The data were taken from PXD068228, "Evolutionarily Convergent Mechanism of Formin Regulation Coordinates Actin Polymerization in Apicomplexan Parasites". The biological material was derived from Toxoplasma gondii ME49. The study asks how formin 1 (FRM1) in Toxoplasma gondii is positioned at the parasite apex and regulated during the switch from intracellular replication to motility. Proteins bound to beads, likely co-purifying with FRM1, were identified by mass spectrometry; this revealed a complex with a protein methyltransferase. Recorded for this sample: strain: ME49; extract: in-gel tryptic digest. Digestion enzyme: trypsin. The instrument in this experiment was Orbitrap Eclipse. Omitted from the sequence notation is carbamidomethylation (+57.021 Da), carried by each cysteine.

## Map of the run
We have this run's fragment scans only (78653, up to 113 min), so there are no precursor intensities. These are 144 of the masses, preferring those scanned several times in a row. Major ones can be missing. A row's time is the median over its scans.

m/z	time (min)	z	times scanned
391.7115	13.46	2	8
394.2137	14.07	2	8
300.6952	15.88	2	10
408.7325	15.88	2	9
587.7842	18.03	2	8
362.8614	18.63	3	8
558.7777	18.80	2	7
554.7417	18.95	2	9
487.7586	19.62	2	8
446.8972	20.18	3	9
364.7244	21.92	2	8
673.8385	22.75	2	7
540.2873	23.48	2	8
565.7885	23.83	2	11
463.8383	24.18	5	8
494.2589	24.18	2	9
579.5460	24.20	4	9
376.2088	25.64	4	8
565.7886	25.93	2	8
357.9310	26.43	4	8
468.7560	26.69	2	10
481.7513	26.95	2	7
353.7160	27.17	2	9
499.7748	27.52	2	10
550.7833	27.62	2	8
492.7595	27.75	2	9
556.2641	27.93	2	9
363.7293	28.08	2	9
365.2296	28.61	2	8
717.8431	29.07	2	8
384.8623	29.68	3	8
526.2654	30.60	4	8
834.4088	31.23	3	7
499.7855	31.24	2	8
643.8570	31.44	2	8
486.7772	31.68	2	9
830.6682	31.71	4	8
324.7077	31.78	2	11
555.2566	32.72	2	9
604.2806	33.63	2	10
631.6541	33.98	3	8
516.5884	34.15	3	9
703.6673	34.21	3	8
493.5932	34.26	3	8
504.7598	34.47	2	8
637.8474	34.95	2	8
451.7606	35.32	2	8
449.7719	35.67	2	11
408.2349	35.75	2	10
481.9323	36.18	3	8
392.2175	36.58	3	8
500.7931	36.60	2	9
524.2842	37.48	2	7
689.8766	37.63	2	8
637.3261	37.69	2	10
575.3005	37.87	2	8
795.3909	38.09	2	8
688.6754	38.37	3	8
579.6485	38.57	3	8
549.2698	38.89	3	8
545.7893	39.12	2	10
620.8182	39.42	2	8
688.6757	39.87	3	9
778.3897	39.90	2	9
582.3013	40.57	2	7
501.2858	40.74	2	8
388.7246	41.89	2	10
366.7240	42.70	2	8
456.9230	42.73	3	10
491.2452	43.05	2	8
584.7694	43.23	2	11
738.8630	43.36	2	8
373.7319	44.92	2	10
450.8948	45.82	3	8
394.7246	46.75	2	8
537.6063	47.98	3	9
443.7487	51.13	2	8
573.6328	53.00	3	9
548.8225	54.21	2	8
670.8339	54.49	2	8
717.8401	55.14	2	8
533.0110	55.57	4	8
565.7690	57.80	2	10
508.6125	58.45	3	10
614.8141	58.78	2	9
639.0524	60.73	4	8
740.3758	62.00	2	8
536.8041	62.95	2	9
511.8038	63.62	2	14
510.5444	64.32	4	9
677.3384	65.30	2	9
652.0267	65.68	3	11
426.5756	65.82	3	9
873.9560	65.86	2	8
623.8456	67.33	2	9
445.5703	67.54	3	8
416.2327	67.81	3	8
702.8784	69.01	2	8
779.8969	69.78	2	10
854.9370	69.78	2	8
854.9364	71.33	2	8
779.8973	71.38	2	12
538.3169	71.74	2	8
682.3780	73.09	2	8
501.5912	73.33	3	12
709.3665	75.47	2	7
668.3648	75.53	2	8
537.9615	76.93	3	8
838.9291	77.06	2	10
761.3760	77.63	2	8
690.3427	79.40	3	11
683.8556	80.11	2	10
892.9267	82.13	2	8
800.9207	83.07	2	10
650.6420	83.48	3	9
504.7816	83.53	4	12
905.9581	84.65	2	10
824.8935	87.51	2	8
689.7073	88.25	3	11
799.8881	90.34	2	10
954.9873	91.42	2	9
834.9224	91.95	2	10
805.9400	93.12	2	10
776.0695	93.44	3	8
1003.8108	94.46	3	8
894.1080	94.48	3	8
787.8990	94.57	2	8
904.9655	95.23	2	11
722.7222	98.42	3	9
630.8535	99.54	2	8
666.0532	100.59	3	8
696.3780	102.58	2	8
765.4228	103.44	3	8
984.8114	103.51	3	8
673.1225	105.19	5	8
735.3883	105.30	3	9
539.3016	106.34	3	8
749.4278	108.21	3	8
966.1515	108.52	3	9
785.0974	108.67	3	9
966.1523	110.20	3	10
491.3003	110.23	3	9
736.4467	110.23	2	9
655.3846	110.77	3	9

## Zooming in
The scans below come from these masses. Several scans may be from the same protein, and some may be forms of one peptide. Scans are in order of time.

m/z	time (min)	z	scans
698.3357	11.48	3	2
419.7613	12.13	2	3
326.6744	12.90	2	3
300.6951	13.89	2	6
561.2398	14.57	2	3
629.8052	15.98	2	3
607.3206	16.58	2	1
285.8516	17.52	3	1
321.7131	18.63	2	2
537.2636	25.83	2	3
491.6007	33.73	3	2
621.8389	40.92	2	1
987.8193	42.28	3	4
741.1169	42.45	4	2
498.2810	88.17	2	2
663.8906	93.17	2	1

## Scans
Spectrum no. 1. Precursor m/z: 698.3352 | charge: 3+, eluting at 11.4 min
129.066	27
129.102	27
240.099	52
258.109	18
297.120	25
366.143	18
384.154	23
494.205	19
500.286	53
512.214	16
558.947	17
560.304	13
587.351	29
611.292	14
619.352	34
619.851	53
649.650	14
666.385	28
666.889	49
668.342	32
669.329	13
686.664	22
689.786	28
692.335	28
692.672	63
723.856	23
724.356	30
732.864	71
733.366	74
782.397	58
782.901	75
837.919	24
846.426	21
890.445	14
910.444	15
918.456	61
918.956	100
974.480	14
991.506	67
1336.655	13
ID: EQGSQVESEKPHQEPQQK
Reliability: good, 90%
Protein: Transmembrane protein (TGME49_313070, S8GC70)
Labelled peaks:
129.066	27	?
129.102	27	y1-H2O
240.099	52	b2-H2O
258.109	18	b2
297.120	25	b3-H2O
366.143	18	?
384.154	23	b4-H2O
494.205	19	?
500.286	53	y4
512.214	16	b5-H2O
558.947	17	?
560.304	13	y9²⁺
587.351	29	?
611.292	14	?
619.352	34	?
619.851	53	?
649.650	14	?
666.385	28	?
666.889	49	?
668.342	32	y11²⁺
669.329	13	?
686.664	22	?
689.786	28	?
692.335	28	prec-H2O³⁺
692.672	63	prec-NH3³⁺
723.856	23	y12-H2O²⁺
724.356	30	y12-NH3²⁺
732.864	71	y12²⁺
733.366	74	y12²⁺ M+1
782.397	58	y13²⁺
782.901	75	y13²⁺ M+1
837.919	24	y14-NH3²⁺
846.426	21	y14²⁺
890.445	14	?
910.444	15	?
918.456	61	y16²⁺
918.956	100	y16²⁺ M+1
974.480	14	y8-NH3
991.506	67	y8
1336.655	13	?

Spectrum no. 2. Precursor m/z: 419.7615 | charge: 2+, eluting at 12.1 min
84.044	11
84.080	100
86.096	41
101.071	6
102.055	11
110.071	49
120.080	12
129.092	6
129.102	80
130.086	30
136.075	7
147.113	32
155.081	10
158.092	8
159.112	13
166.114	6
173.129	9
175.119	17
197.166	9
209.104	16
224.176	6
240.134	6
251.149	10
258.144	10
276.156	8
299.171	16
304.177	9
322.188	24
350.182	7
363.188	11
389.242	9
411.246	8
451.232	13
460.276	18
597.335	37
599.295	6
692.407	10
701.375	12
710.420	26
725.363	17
ID: KLHALEK
Reliability: firm, 99%
Protein: Transmembrane protein (TGME49_313070, S8GC70)
Labelled peaks:
84.044	11	Imm-E-H2O
84.080	100	Imm-K-NH3
86.096	41	Imm-L/I
101.071	6	?
102.055	11	Imm-E
110.071	49	Imm-H
120.080	12	?
129.092	6	?
129.102	80	y1-H2O
130.086	30	y1-NH3
136.075	7	?
147.113	32	y1
155.081	10	?
158.092	8	?
159.112	13	?
166.114	6	?
173.129	9	?
175.119	17	?
197.166	9	?
209.104	16	internal HA
224.176	6	b2-H2O
240.134	6	?
251.149	10	internal LH
258.144	10	y2-H2O
276.156	8	y2
299.171	16	y5²⁺
304.177	9	?
322.188	24	internal LHA
350.182	7	?
363.188	11	?
389.242	9	y3
411.246	8	prec-NH3²⁺
451.232	13	internal HALE
460.276	18	y4
597.335	37	y5
599.295	6	?
692.407	10	b6
701.375	12	?
710.420	26	y6
725.363	17	?

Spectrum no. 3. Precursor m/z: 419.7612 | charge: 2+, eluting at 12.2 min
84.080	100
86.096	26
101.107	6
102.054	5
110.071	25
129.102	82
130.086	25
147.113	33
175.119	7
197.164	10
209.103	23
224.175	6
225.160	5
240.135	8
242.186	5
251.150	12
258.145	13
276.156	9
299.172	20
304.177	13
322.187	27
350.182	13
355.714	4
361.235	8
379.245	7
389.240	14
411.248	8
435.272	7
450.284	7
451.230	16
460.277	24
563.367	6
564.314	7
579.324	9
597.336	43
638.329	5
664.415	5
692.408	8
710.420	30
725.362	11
The same precursor as scan 2 and at about the same time. The peaks in common include scan 2's b6, y1, y2, y3, y4, y5, y5²⁺ and y6.
ID: KLHALEK
Reliability: firm, 99%
Protein: Transmembrane protein (TGME49_313070, S8GC70)
Labelled peaks:
84.080	100	Imm-K-NH3
86.096	26	Imm-L/I
101.107	6	a1
102.054	5	Imm-E
110.071	25	Imm-H
129.102	82	y1-H2O
130.086	25	y1-NH3
147.113	33	y1
175.119	7	?
197.164	10	?
209.103	23	internal HA
224.175	6	b2-H2O
225.160	5	b2-NH3
240.135	8	?
242.186	5	b2
251.150	12	internal LH
258.145	13	y2-H2O
276.156	9	y2
299.172	20	y5²⁺
304.177	13	?
322.187	27	internal LHA
350.182	13	?
355.714	4	y6²⁺
361.235	8	b3-H2O
379.245	7	b3
389.240	14	y3
411.248	8	prec-NH3²⁺
435.272	7	internal LHAL
450.284	7	b4
451.230	16	internal HALE
460.277	24	y4
563.367	6	b5
564.314	7	?
579.324	9	y5-H2O
597.336	43	y5
638.329	5	?
664.415	5	a6
692.408	8	b6
710.420	30	y6
725.362	11	?

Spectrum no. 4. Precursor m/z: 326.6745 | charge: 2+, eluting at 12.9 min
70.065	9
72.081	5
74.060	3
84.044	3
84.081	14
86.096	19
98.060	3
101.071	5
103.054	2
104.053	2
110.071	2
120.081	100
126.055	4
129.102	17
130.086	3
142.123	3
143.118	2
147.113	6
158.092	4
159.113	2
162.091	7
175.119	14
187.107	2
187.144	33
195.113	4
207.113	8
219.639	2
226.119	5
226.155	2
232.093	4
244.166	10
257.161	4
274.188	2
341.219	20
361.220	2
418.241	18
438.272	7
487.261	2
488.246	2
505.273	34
ID: unassigned

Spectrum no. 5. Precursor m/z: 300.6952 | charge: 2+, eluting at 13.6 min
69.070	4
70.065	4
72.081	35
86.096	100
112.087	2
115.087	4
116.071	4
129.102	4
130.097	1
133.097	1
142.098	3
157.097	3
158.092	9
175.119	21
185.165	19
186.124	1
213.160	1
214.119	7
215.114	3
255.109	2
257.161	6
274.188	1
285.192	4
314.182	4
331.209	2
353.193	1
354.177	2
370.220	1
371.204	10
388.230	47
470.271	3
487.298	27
ID: no confident match

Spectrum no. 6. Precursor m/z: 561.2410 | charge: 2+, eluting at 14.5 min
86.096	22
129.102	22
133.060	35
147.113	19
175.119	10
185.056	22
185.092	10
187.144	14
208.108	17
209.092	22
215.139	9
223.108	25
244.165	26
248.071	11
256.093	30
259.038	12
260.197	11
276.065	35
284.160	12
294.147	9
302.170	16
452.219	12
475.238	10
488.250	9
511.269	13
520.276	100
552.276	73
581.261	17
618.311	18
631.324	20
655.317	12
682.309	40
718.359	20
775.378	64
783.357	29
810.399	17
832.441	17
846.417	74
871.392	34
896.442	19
ID: DCAGSGVCAPK
Reliability: firm, 99%
Protein: Transmembrane protein (TGME49_313070, S8GC70)
Labelled peaks:
86.096	22	?
129.102	22	y1-H2O
133.060	35	?
147.113	19	y1
175.119	10	?
185.056	22	?
185.092	10	?
187.144	14	?
208.108	17	?
209.092	22	?
215.139	9	?
223.108	25	?
244.165	26	y2
248.071	11	a2
256.093	30	?
259.038	12	?
260.197	11	?
276.065	35	b2
284.160	12	?
294.147	9	?
302.170	16	?
452.219	12	?
475.238	10	y4
488.250	9	?
511.269	13	?
520.276	100	?
552.276	73	?
581.261	17	?
618.311	18	?
631.324	20	y6
655.317	12	?
682.309	40	?
718.359	20	y7
775.378	64	y8
783.357	29	?
810.399	17	?
832.441	17	?
846.417	74	y9
871.392	34	?
896.442	19	?

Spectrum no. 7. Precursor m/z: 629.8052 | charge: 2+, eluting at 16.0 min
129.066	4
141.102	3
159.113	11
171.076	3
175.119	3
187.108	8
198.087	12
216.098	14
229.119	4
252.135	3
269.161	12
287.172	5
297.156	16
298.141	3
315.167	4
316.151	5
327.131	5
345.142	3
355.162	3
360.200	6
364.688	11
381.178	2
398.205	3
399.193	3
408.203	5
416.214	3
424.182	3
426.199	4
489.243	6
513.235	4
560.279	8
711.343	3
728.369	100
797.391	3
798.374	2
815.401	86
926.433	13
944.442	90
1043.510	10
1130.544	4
ID: GASVESPAAENAR
Reliability: firm, 99%
Protein: Transmembrane protein (TGME49_313070, S8GC70)
Labelled peaks:
129.066	4	b2
141.102	3	?
159.113	11	internal SV-CO
171.076	3	?
175.119	3	y1
187.108	8	internal SV
198.087	12	b3-H2O
216.098	14	b3
229.119	4	internal VE
252.135	3	?
269.161	12	?
287.172	5	a4
297.156	16	b4-H2O
298.141	3	internal SVE-H2O
315.167	4	b4
316.151	5	internal SVE
327.131	5	?
345.142	3	?
355.162	3	?
360.200	6	y3
364.688	11	y7²⁺
381.178	2	?
398.205	3	?
399.193	3	?
408.203	5	y8²⁺
416.214	3	?
424.182	3	?
426.199	4	b5-H2O
489.243	6	y4
513.235	4	b6-H2O
560.279	8	y5
711.343	3	y7-NH3
728.369	100	y7
797.391	3	y8-H2O
798.374	2	y8-NH3
815.401	86	y8
926.433	13	y9-H2O
944.442	90	y9
1043.510	10	y10
1130.544	4	y11

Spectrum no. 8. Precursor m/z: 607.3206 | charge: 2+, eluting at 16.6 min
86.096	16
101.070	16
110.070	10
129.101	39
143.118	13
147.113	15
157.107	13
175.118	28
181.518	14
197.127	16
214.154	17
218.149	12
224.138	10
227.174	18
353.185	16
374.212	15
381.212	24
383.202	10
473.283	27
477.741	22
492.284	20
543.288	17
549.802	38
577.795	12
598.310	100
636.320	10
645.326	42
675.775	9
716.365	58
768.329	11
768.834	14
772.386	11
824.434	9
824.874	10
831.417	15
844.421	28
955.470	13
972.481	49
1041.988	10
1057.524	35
ID: QLQQAGDVAQR
Reliability: firm, 99%
Protein: Zinc finger, C3HC4 type (RING finger) domain-containing protein (TGME49_203510, S8F2V3)
Labelled peaks:
86.096	16	Imm-L/I
101.070	16	a1
110.070	10	?
129.101	39	?
143.118	13	?
147.113	15	?
157.107	13	y1-H2O
175.118	28	y1
181.518	14	?
197.127	16	?
214.154	17	a2
218.149	12	?
224.138	10	b2-H2O
227.174	18	?
353.185	16	b3-NH3
374.212	15	y3
381.212	24	?
383.202	10	?
473.283	27	y4
477.741	22	y9-H2O²⁺
492.284	20	?
543.288	17	y10²⁺
549.802	38	?
577.795	12	?
598.310	100	prec-H2O²⁺
636.320	10	?
645.326	42	y6
675.775	9	?
716.365	58	y7
768.329	11	?
768.834	14	?
772.386	11	?
824.434	9	?
824.874	10	?
831.417	15	?
844.421	28	y8
955.470	13	?
972.481	49	y9
1041.988	10	?
1057.524	35	?

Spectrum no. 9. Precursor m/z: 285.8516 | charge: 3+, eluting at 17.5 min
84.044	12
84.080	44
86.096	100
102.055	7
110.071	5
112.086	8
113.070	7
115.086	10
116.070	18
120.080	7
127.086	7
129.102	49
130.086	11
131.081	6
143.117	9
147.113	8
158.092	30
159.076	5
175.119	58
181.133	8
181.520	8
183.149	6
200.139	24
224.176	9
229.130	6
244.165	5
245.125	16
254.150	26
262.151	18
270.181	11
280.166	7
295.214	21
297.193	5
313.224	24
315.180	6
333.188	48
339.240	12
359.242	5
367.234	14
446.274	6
ID: AKIPLASR
Reliability: firm, 99%
Protein: Transmembrane protein (TGME49_313070, S8GC70)
Labelled peaks:
84.044	12	?
84.080	44	Imm-K-NH3
86.096	100	Imm-L/I
102.055	7	?
110.071	5	?
112.086	8	Imm-R-NH3
113.070	7	?
115.086	10	?
116.070	18	?
120.080	7	?
127.086	7	?
129.102	49	?
130.086	11	?
131.081	6	internal AS-CO
143.117	9	?
147.113	8	?
158.092	30	y1-NH3
159.076	5	internal AS
175.119	58	y1
181.133	8	?
181.520	8	?
183.149	6	?
200.139	24	b2
224.176	9	?
229.130	6	?
244.165	5	?
245.125	16	y2-NH3
254.150	26	?
262.151	18	y2
270.181	11	?
280.166	7	?
295.214	21	b3-H2O
297.193	5	?
313.224	24	b3
315.180	6	y3-H2O
333.188	48	y3
339.240	12	internal KIP
359.242	5	?
367.234	14	?
446.274	6	y4

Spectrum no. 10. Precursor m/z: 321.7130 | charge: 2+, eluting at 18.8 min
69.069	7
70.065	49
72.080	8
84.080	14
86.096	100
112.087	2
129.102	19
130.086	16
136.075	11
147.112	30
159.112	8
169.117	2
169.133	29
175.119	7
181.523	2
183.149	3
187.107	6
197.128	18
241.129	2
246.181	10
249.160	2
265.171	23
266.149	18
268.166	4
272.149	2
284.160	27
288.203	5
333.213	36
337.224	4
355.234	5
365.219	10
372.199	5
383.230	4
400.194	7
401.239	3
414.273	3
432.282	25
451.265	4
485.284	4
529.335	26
ID: no reliable match

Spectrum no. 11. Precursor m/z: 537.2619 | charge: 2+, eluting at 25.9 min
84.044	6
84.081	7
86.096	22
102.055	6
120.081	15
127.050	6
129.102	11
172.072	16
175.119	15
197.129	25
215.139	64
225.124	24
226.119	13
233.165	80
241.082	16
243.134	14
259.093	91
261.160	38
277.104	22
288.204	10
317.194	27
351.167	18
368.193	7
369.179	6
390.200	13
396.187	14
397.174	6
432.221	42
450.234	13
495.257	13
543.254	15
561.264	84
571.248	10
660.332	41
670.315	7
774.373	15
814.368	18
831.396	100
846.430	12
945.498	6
ID: ELGNVEDAAR
Reliability: good, 90%
Protein: Transmembrane protein (TGME49_313070, S8GC70)
Labelled peaks:
84.044	6	Imm-E-H2O
84.081	7	?
86.096	22	Imm-L/I
102.055	6	a1
120.081	15	?
127.050	6	?
129.102	11	?
172.072	16	internal GN
175.119	15	y1
197.129	25	?
215.139	64	a2
225.124	24	b2-H2O
226.119	13	?
233.165	80	?
241.082	16	?
243.134	14	b2
259.093	91	?
261.160	38	?
277.104	22	?
288.204	10	?
317.194	27	y3
351.167	18	?
368.193	7	?
369.179	6	?
390.200	13	?
396.187	14	b4-H2O
397.174	6	b4-NH3
432.221	42	y4
450.234	13	?
495.257	13	b5-H2O
543.254	15	y5-H2O
561.264	84	y5
571.248	10	?
660.332	41	y6
670.315	7	?
774.373	15	y7
814.368	18	y8-NH3
831.396	100	y8
846.430	12	?
945.498	6	?

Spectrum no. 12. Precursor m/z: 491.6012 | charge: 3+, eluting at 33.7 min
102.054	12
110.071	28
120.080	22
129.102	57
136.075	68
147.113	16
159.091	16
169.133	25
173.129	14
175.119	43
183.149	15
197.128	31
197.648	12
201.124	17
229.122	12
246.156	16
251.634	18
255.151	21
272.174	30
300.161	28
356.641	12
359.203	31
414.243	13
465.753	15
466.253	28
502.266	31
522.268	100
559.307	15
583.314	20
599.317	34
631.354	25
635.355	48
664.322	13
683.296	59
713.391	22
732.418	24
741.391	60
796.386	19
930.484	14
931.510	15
ID: LRPSETGPLYSPR
Reliability: firm, 99%
Protein: Zinc finger, C3HC4 type (RING finger) domain-containing protein (TGME49_203510, S8F2V3)
Labelled peaks:
102.054	12	Imm-E
110.071	28	?
120.080	22	?
129.102	57	?
136.075	68	Imm-Y
147.113	16	?
159.091	16	?
169.133	25	?
173.129	14	?
175.119	43	y1
183.149	15	?
197.128	31	?
197.648	12	?
201.124	17	?
229.122	12	?
246.156	16	?
251.634	18	?
255.151	21	?
272.174	30	y2
300.161	28	?
356.641	12	?
359.203	31	y3
414.243	13	?
465.753	15	?
466.253	28	?
502.266	31	?
522.268	100	y4
559.307	15	?
583.314	20	b5
599.317	34	?
631.354	25	?
635.355	48	y5
664.322	13	?
683.296	59	?
713.391	22	a7
732.418	24	y6
741.391	60	b7
796.386	19	?
930.484	14	?
931.510	15	?

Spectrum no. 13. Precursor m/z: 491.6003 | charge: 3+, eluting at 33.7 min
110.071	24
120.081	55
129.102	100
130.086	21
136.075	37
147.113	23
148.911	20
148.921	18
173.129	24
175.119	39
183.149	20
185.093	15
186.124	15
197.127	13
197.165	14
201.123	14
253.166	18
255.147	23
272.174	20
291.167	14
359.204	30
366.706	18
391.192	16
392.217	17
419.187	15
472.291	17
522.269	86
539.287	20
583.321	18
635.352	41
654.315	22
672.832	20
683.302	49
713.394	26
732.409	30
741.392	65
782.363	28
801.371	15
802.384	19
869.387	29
The same precursor as scan 12 and at about the same time. The peaks in common include that scan's b5, b7, y1, y2, y3, y4, y5 and y6.
ID: LRPSETGPLYSPR
Reliability: firm, 99%
Protein: Zinc finger, C3HC4 type (RING finger) domain-containing protein (TGME49_203510, S8F2V3)
Labelled peaks:
110.071	24	?
120.081	55	?
129.102	100	?
130.086	21	?
136.075	37	Imm-Y
147.113	23	?
148.911	20	?
148.921	18	?
173.129	24	?
175.119	39	y1
183.149	20	?
185.093	15	?
186.124	15	?
197.127	13	?
197.165	14	?
201.123	14	?
253.166	18	b2-NH3
255.147	23	y2-NH3
272.174	20	y2
291.167	14	?
359.204	30	y3
366.706	18	y6²⁺
391.192	16	?
392.217	17	?
419.187	15	?
472.291	17	?
522.269	86	y4
539.287	20	?
583.321	18	b5
635.352	41	y5
654.315	22	?
672.832	20	?
683.302	49	?
713.394	26	a7
732.409	30	y6
741.392	65	b7
782.363	28	?
801.371	15	?
802.384	19	?
869.387	29	?
Probably co-isolated: KLEDGKFDFTGSK/3 at m/z 491.25, with 147.113 (y1), 291.167 (y3), 392.217 (y4), 539.287 (y5), 654.315 (y6)

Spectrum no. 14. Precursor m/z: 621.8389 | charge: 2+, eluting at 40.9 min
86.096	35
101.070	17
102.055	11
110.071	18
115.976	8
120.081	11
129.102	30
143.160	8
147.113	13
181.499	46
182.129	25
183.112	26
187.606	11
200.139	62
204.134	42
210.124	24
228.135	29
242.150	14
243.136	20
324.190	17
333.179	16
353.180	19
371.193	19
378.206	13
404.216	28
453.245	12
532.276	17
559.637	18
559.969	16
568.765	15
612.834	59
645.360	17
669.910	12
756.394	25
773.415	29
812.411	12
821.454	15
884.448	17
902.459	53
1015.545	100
ID: QVLEQLQAEGK
Reliability: firm, 99%
Protein: UMP-CMP kinase (TGME49_257740, A0A125YI06)
Labelled peaks:
86.096	35	Imm-L/I
101.070	17	a1
102.055	11	Imm-E
110.071	18	?
115.976	8	?
120.081	11	?
129.102	30	y1-H2O
143.160	8	?
147.113	13	y1
181.499	46	?
182.129	25	?
183.112	26	?
187.606	11	?
200.139	62	a2
204.134	42	y2
210.124	24	b2-H2O
228.135	29	b2
242.150	14	internal QL
243.136	20	internal LE
324.190	17	b3-NH3
333.179	16	y3
353.180	19	internal LEQ-H2O
371.193	19	internal LEQ
378.206	13	y7-H2O²⁺
404.216	28	y4
453.245	12	?
532.276	17	y5
559.637	18	?
559.969	16	?
568.765	15	?
612.834	59	prec-H2O²⁺
645.360	17	y6
669.910	12	?
756.394	25	y7-NH3
773.415	29	y7
812.411	12	?
821.454	15	b7-H2O
884.448	17	y8-H2O
902.459	53	y8
1015.545	100	y9

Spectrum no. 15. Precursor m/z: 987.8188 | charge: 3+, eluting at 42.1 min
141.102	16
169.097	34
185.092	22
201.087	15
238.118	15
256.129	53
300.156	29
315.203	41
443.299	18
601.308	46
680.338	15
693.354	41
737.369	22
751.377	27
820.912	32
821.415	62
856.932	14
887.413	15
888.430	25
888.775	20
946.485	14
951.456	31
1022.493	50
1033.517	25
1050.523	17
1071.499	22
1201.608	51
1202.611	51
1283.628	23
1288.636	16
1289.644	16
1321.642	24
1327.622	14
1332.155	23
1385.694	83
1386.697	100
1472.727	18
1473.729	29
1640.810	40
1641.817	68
ID: LADPPAGAGASAAAEAPASPSPASSSAEEKPAK
Reliability: good, 90%
Protein: Transmembrane protein (TGME49_313070, S8GC70)
Labelled peaks:
141.102	16	internal PA-CO
169.097	34	internal PA
185.092	22	internal SP
201.087	15	internal AE
238.118	15	internal PAS-H2O
256.129	53	internal PAS
300.156	29	b3
315.203	41	y3
443.299	18	y4
601.308	46	y12²⁺
680.338	15	?
693.354	41	b8
737.369	22	?
751.377	27	?
820.912	32	y17²⁺
821.415	62	b10
856.932	14	?
887.413	15	?
888.430	25	?
888.775	20	?
946.485	14	y9
951.456	31	?
1022.493	50	?
1033.517	25	y10
1050.523	17	b13
1071.499	22	?
1201.608	51	y12
1202.611	51	y12 M+1
1283.628	23	?
1288.636	16	y13
1289.644	16	y13 M+1
1321.642	24	b16
1327.622	14	?
1332.155	23	?
1385.694	83	y14
1386.697	100	y14 M+1
1472.727	18	y15
1473.729	29	y15 M+1
1640.810	40	y17
1641.817	68	y17 M+1

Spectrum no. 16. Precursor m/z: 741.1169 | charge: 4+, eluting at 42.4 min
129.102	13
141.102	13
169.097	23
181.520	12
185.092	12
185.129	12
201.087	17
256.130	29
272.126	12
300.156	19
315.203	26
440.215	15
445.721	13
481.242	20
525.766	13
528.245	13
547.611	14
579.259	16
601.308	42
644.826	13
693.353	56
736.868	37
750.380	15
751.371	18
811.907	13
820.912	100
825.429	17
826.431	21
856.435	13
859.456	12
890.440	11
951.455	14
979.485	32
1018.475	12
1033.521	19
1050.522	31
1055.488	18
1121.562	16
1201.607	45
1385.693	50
Same neutral mass as scan 15, in a different charge state and at about the same time. The peaks in common include that scan's b8, b13, y3, y10, y12, y12²⁺, y14 and y17²⁺.
ID: LADPPAGAGASAAAEAPASPSPASSSAEEKPAK
Reliability: firm, 99%
Protein: Transmembrane protein (TGME49_313070, S8GC70)
Labelled peaks:
129.102	13	y1-H2O
141.102	13	internal PA-CO
169.097	23	internal PA
181.520	12	?
185.092	12	internal SP
185.129	12	b2
201.087	17	internal AE
256.130	29	internal PAS
272.126	12	internal AAE
300.156	19	b3
315.203	26	y3
440.215	15	internal PASPS
445.721	13	?
481.242	20	?
525.766	13	?
528.245	13	?
547.611	14	y17³⁺
579.259	16	?
601.308	42	y12²⁺
644.826	13	y13²⁺
693.353	56	b8
736.868	37	y15²⁺
750.380	15	b9
751.371	18	?
811.907	13	y17-H2O²⁺
820.912	100	y17²⁺
825.429	17	?
826.431	21	?
856.435	13	y18²⁺
859.456	12	y8
890.440	11	b11-H2O
951.455	14	?
979.485	32	b12
1018.475	12	?
1033.521	19	y10
1050.522	31	b13
1055.488	18	?
1121.562	16	b14
1201.607	45	y12
1385.693	50	y14

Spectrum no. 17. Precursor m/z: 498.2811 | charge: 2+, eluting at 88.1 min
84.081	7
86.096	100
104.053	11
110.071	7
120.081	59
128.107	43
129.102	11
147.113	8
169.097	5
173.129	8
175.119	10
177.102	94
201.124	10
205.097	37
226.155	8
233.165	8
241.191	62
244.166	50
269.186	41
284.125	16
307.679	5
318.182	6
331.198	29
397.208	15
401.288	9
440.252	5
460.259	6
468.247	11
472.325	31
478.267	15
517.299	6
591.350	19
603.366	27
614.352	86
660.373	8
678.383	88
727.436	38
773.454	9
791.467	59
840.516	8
ID: GFLSLFSPK
Reliability: firm, 99%
Protein: Transmembrane protein (TGME49_313070, S8GC70)
Labelled peaks:
84.081	7	Imm-K-NH3
86.096	100	Imm-L/I
104.053	11	?
110.071	7	?
120.081	59	Imm-F
128.107	43	?
129.102	11	y1-H2O
147.113	8	y1
169.097	5	?
173.129	8	internal LS-CO
175.119	10	?
177.102	94	a2
201.124	10	internal LS
205.097	37	b2
226.155	8	y2-H2O
233.165	8	?
241.191	62	?
244.166	50	y2
269.186	41	?
284.125	16	?
307.679	5	?
318.182	6	b3
331.198	29	y3
397.208	15	?
401.288	9	?
440.252	5	?
460.259	6	y4-H2O
468.247	11	?
472.325	31	?
478.267	15	y4
517.299	6	?
591.350	19	y5
603.366	27	?
614.352	86	?
660.373	8	y6-H2O
678.383	88	y6
727.436	38	?
773.454	9	y7-H2O
791.467	59	y7
840.516	8	?

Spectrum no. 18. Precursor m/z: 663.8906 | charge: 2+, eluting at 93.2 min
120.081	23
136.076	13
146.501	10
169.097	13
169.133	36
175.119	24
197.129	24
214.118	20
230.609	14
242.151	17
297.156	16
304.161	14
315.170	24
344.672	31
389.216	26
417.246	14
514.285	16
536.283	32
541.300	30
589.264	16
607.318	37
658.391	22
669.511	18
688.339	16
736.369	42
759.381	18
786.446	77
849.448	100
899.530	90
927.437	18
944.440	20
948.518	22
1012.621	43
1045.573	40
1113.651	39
ID: VNTLLQQLLER
Reliability: firm, 99%
Protein: Zinc finger, C3HC4 type (RING finger) domain-containing protein (TGME49_203510, S8F2V3)
Labelled peaks:
120.081	23	?
136.076	13	?
146.501	10	?
169.097	13	?
169.133	36	?
175.119	24	y1
197.129	24	?
214.118	20	b2
230.609	14	?
242.151	17	?
297.156	16	b3-H2O
304.161	14	y2
315.170	24	b3
344.672	31	?
389.216	26	?
417.246	14	y3
514.285	16	?
536.283	32	?
541.300	30	?
589.264	16	?
607.318	37	?
658.391	22	y5
669.511	18	?
688.339	16	?
736.369	42	?
759.381	18	?
786.446	77	y6
849.448	100	?
899.530	90	y7
927.437	18	?
944.440	20	?
948.518	22	?
1012.621	43	y8
1045.573	40	?
1113.651	39	y9
Probably co-isolated: IQNAIM(+15.99)AANPVLEAFGNAK/3 at m/z 663.35, with 242.151 (b2), 389.216 (y4), 536.283 (y5), 607.318 (y6), 849.448 (y8), 948.518 (y9), 1045.573 (y10)

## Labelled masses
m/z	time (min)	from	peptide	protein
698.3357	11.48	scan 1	EQGSQVESEKPHQEPQQK	Transmembrane protein (S8GC70)
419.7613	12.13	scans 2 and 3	KLHALEK	Transmembrane protein (S8GC70)
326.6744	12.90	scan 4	unknown	-
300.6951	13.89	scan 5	unknown	-
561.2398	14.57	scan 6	DCAGSGVCAPK	Transmembrane protein (S8GC70)
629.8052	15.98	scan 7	GASVESPAAENAR	Transmembrane protein (S8GC70)
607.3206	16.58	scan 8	QLQQAGDVAQR	Zinc finger, C3HC4 type (RING finger) domain-containing protein (S8F2V3)
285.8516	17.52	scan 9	AKIPLASR	Transmembrane protein (S8GC70)
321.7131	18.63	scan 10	unknown	-
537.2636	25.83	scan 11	ELGNVEDAAR	Transmembrane protein (S8GC70)
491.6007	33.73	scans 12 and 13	LRPSETGPLYSPR	Zinc finger, C3HC4 type (RING finger) domain-containing protein (S8F2V3)
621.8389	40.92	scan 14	QVLEQLQAEGK	UMP-CMP kinase (A0A125YI06)
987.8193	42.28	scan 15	LADPPAGAGASAAAEAPASPSPASSSAEEKPAK	Transmembrane protein (S8GC70)
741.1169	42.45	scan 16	LADPPAGAGASAAAEAPASPSPASSSAEEKPAK	Transmembrane protein (S8GC70)
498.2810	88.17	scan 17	GFLSLFSPK	Transmembrane protein (S8GC70)
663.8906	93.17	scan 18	VNTLLQQLLER	Zinc finger, C3HC4 type (RING finger) domain-containing protein (S8F2V3)

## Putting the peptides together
- Scans 1, 2, 3, 6, 7, 9, 11, 15, 16 and 17: 8 peptides of Transmembrane protein (TGME49_313070, S8GC70). These scans cover residues 150-191, 197-209, 213-230, 245-255, 258-265, 312-318 and 324-333 of its 333 residues.
- Scans 8, 12, 13 and 18: 3 peptides of Zinc finger, C3HC4 type (RING finger) domain-containing protein (TGME49_203510, S8F2V3). These scans cover residues 110-120, 153-165 and 673-683 of its 801 residues.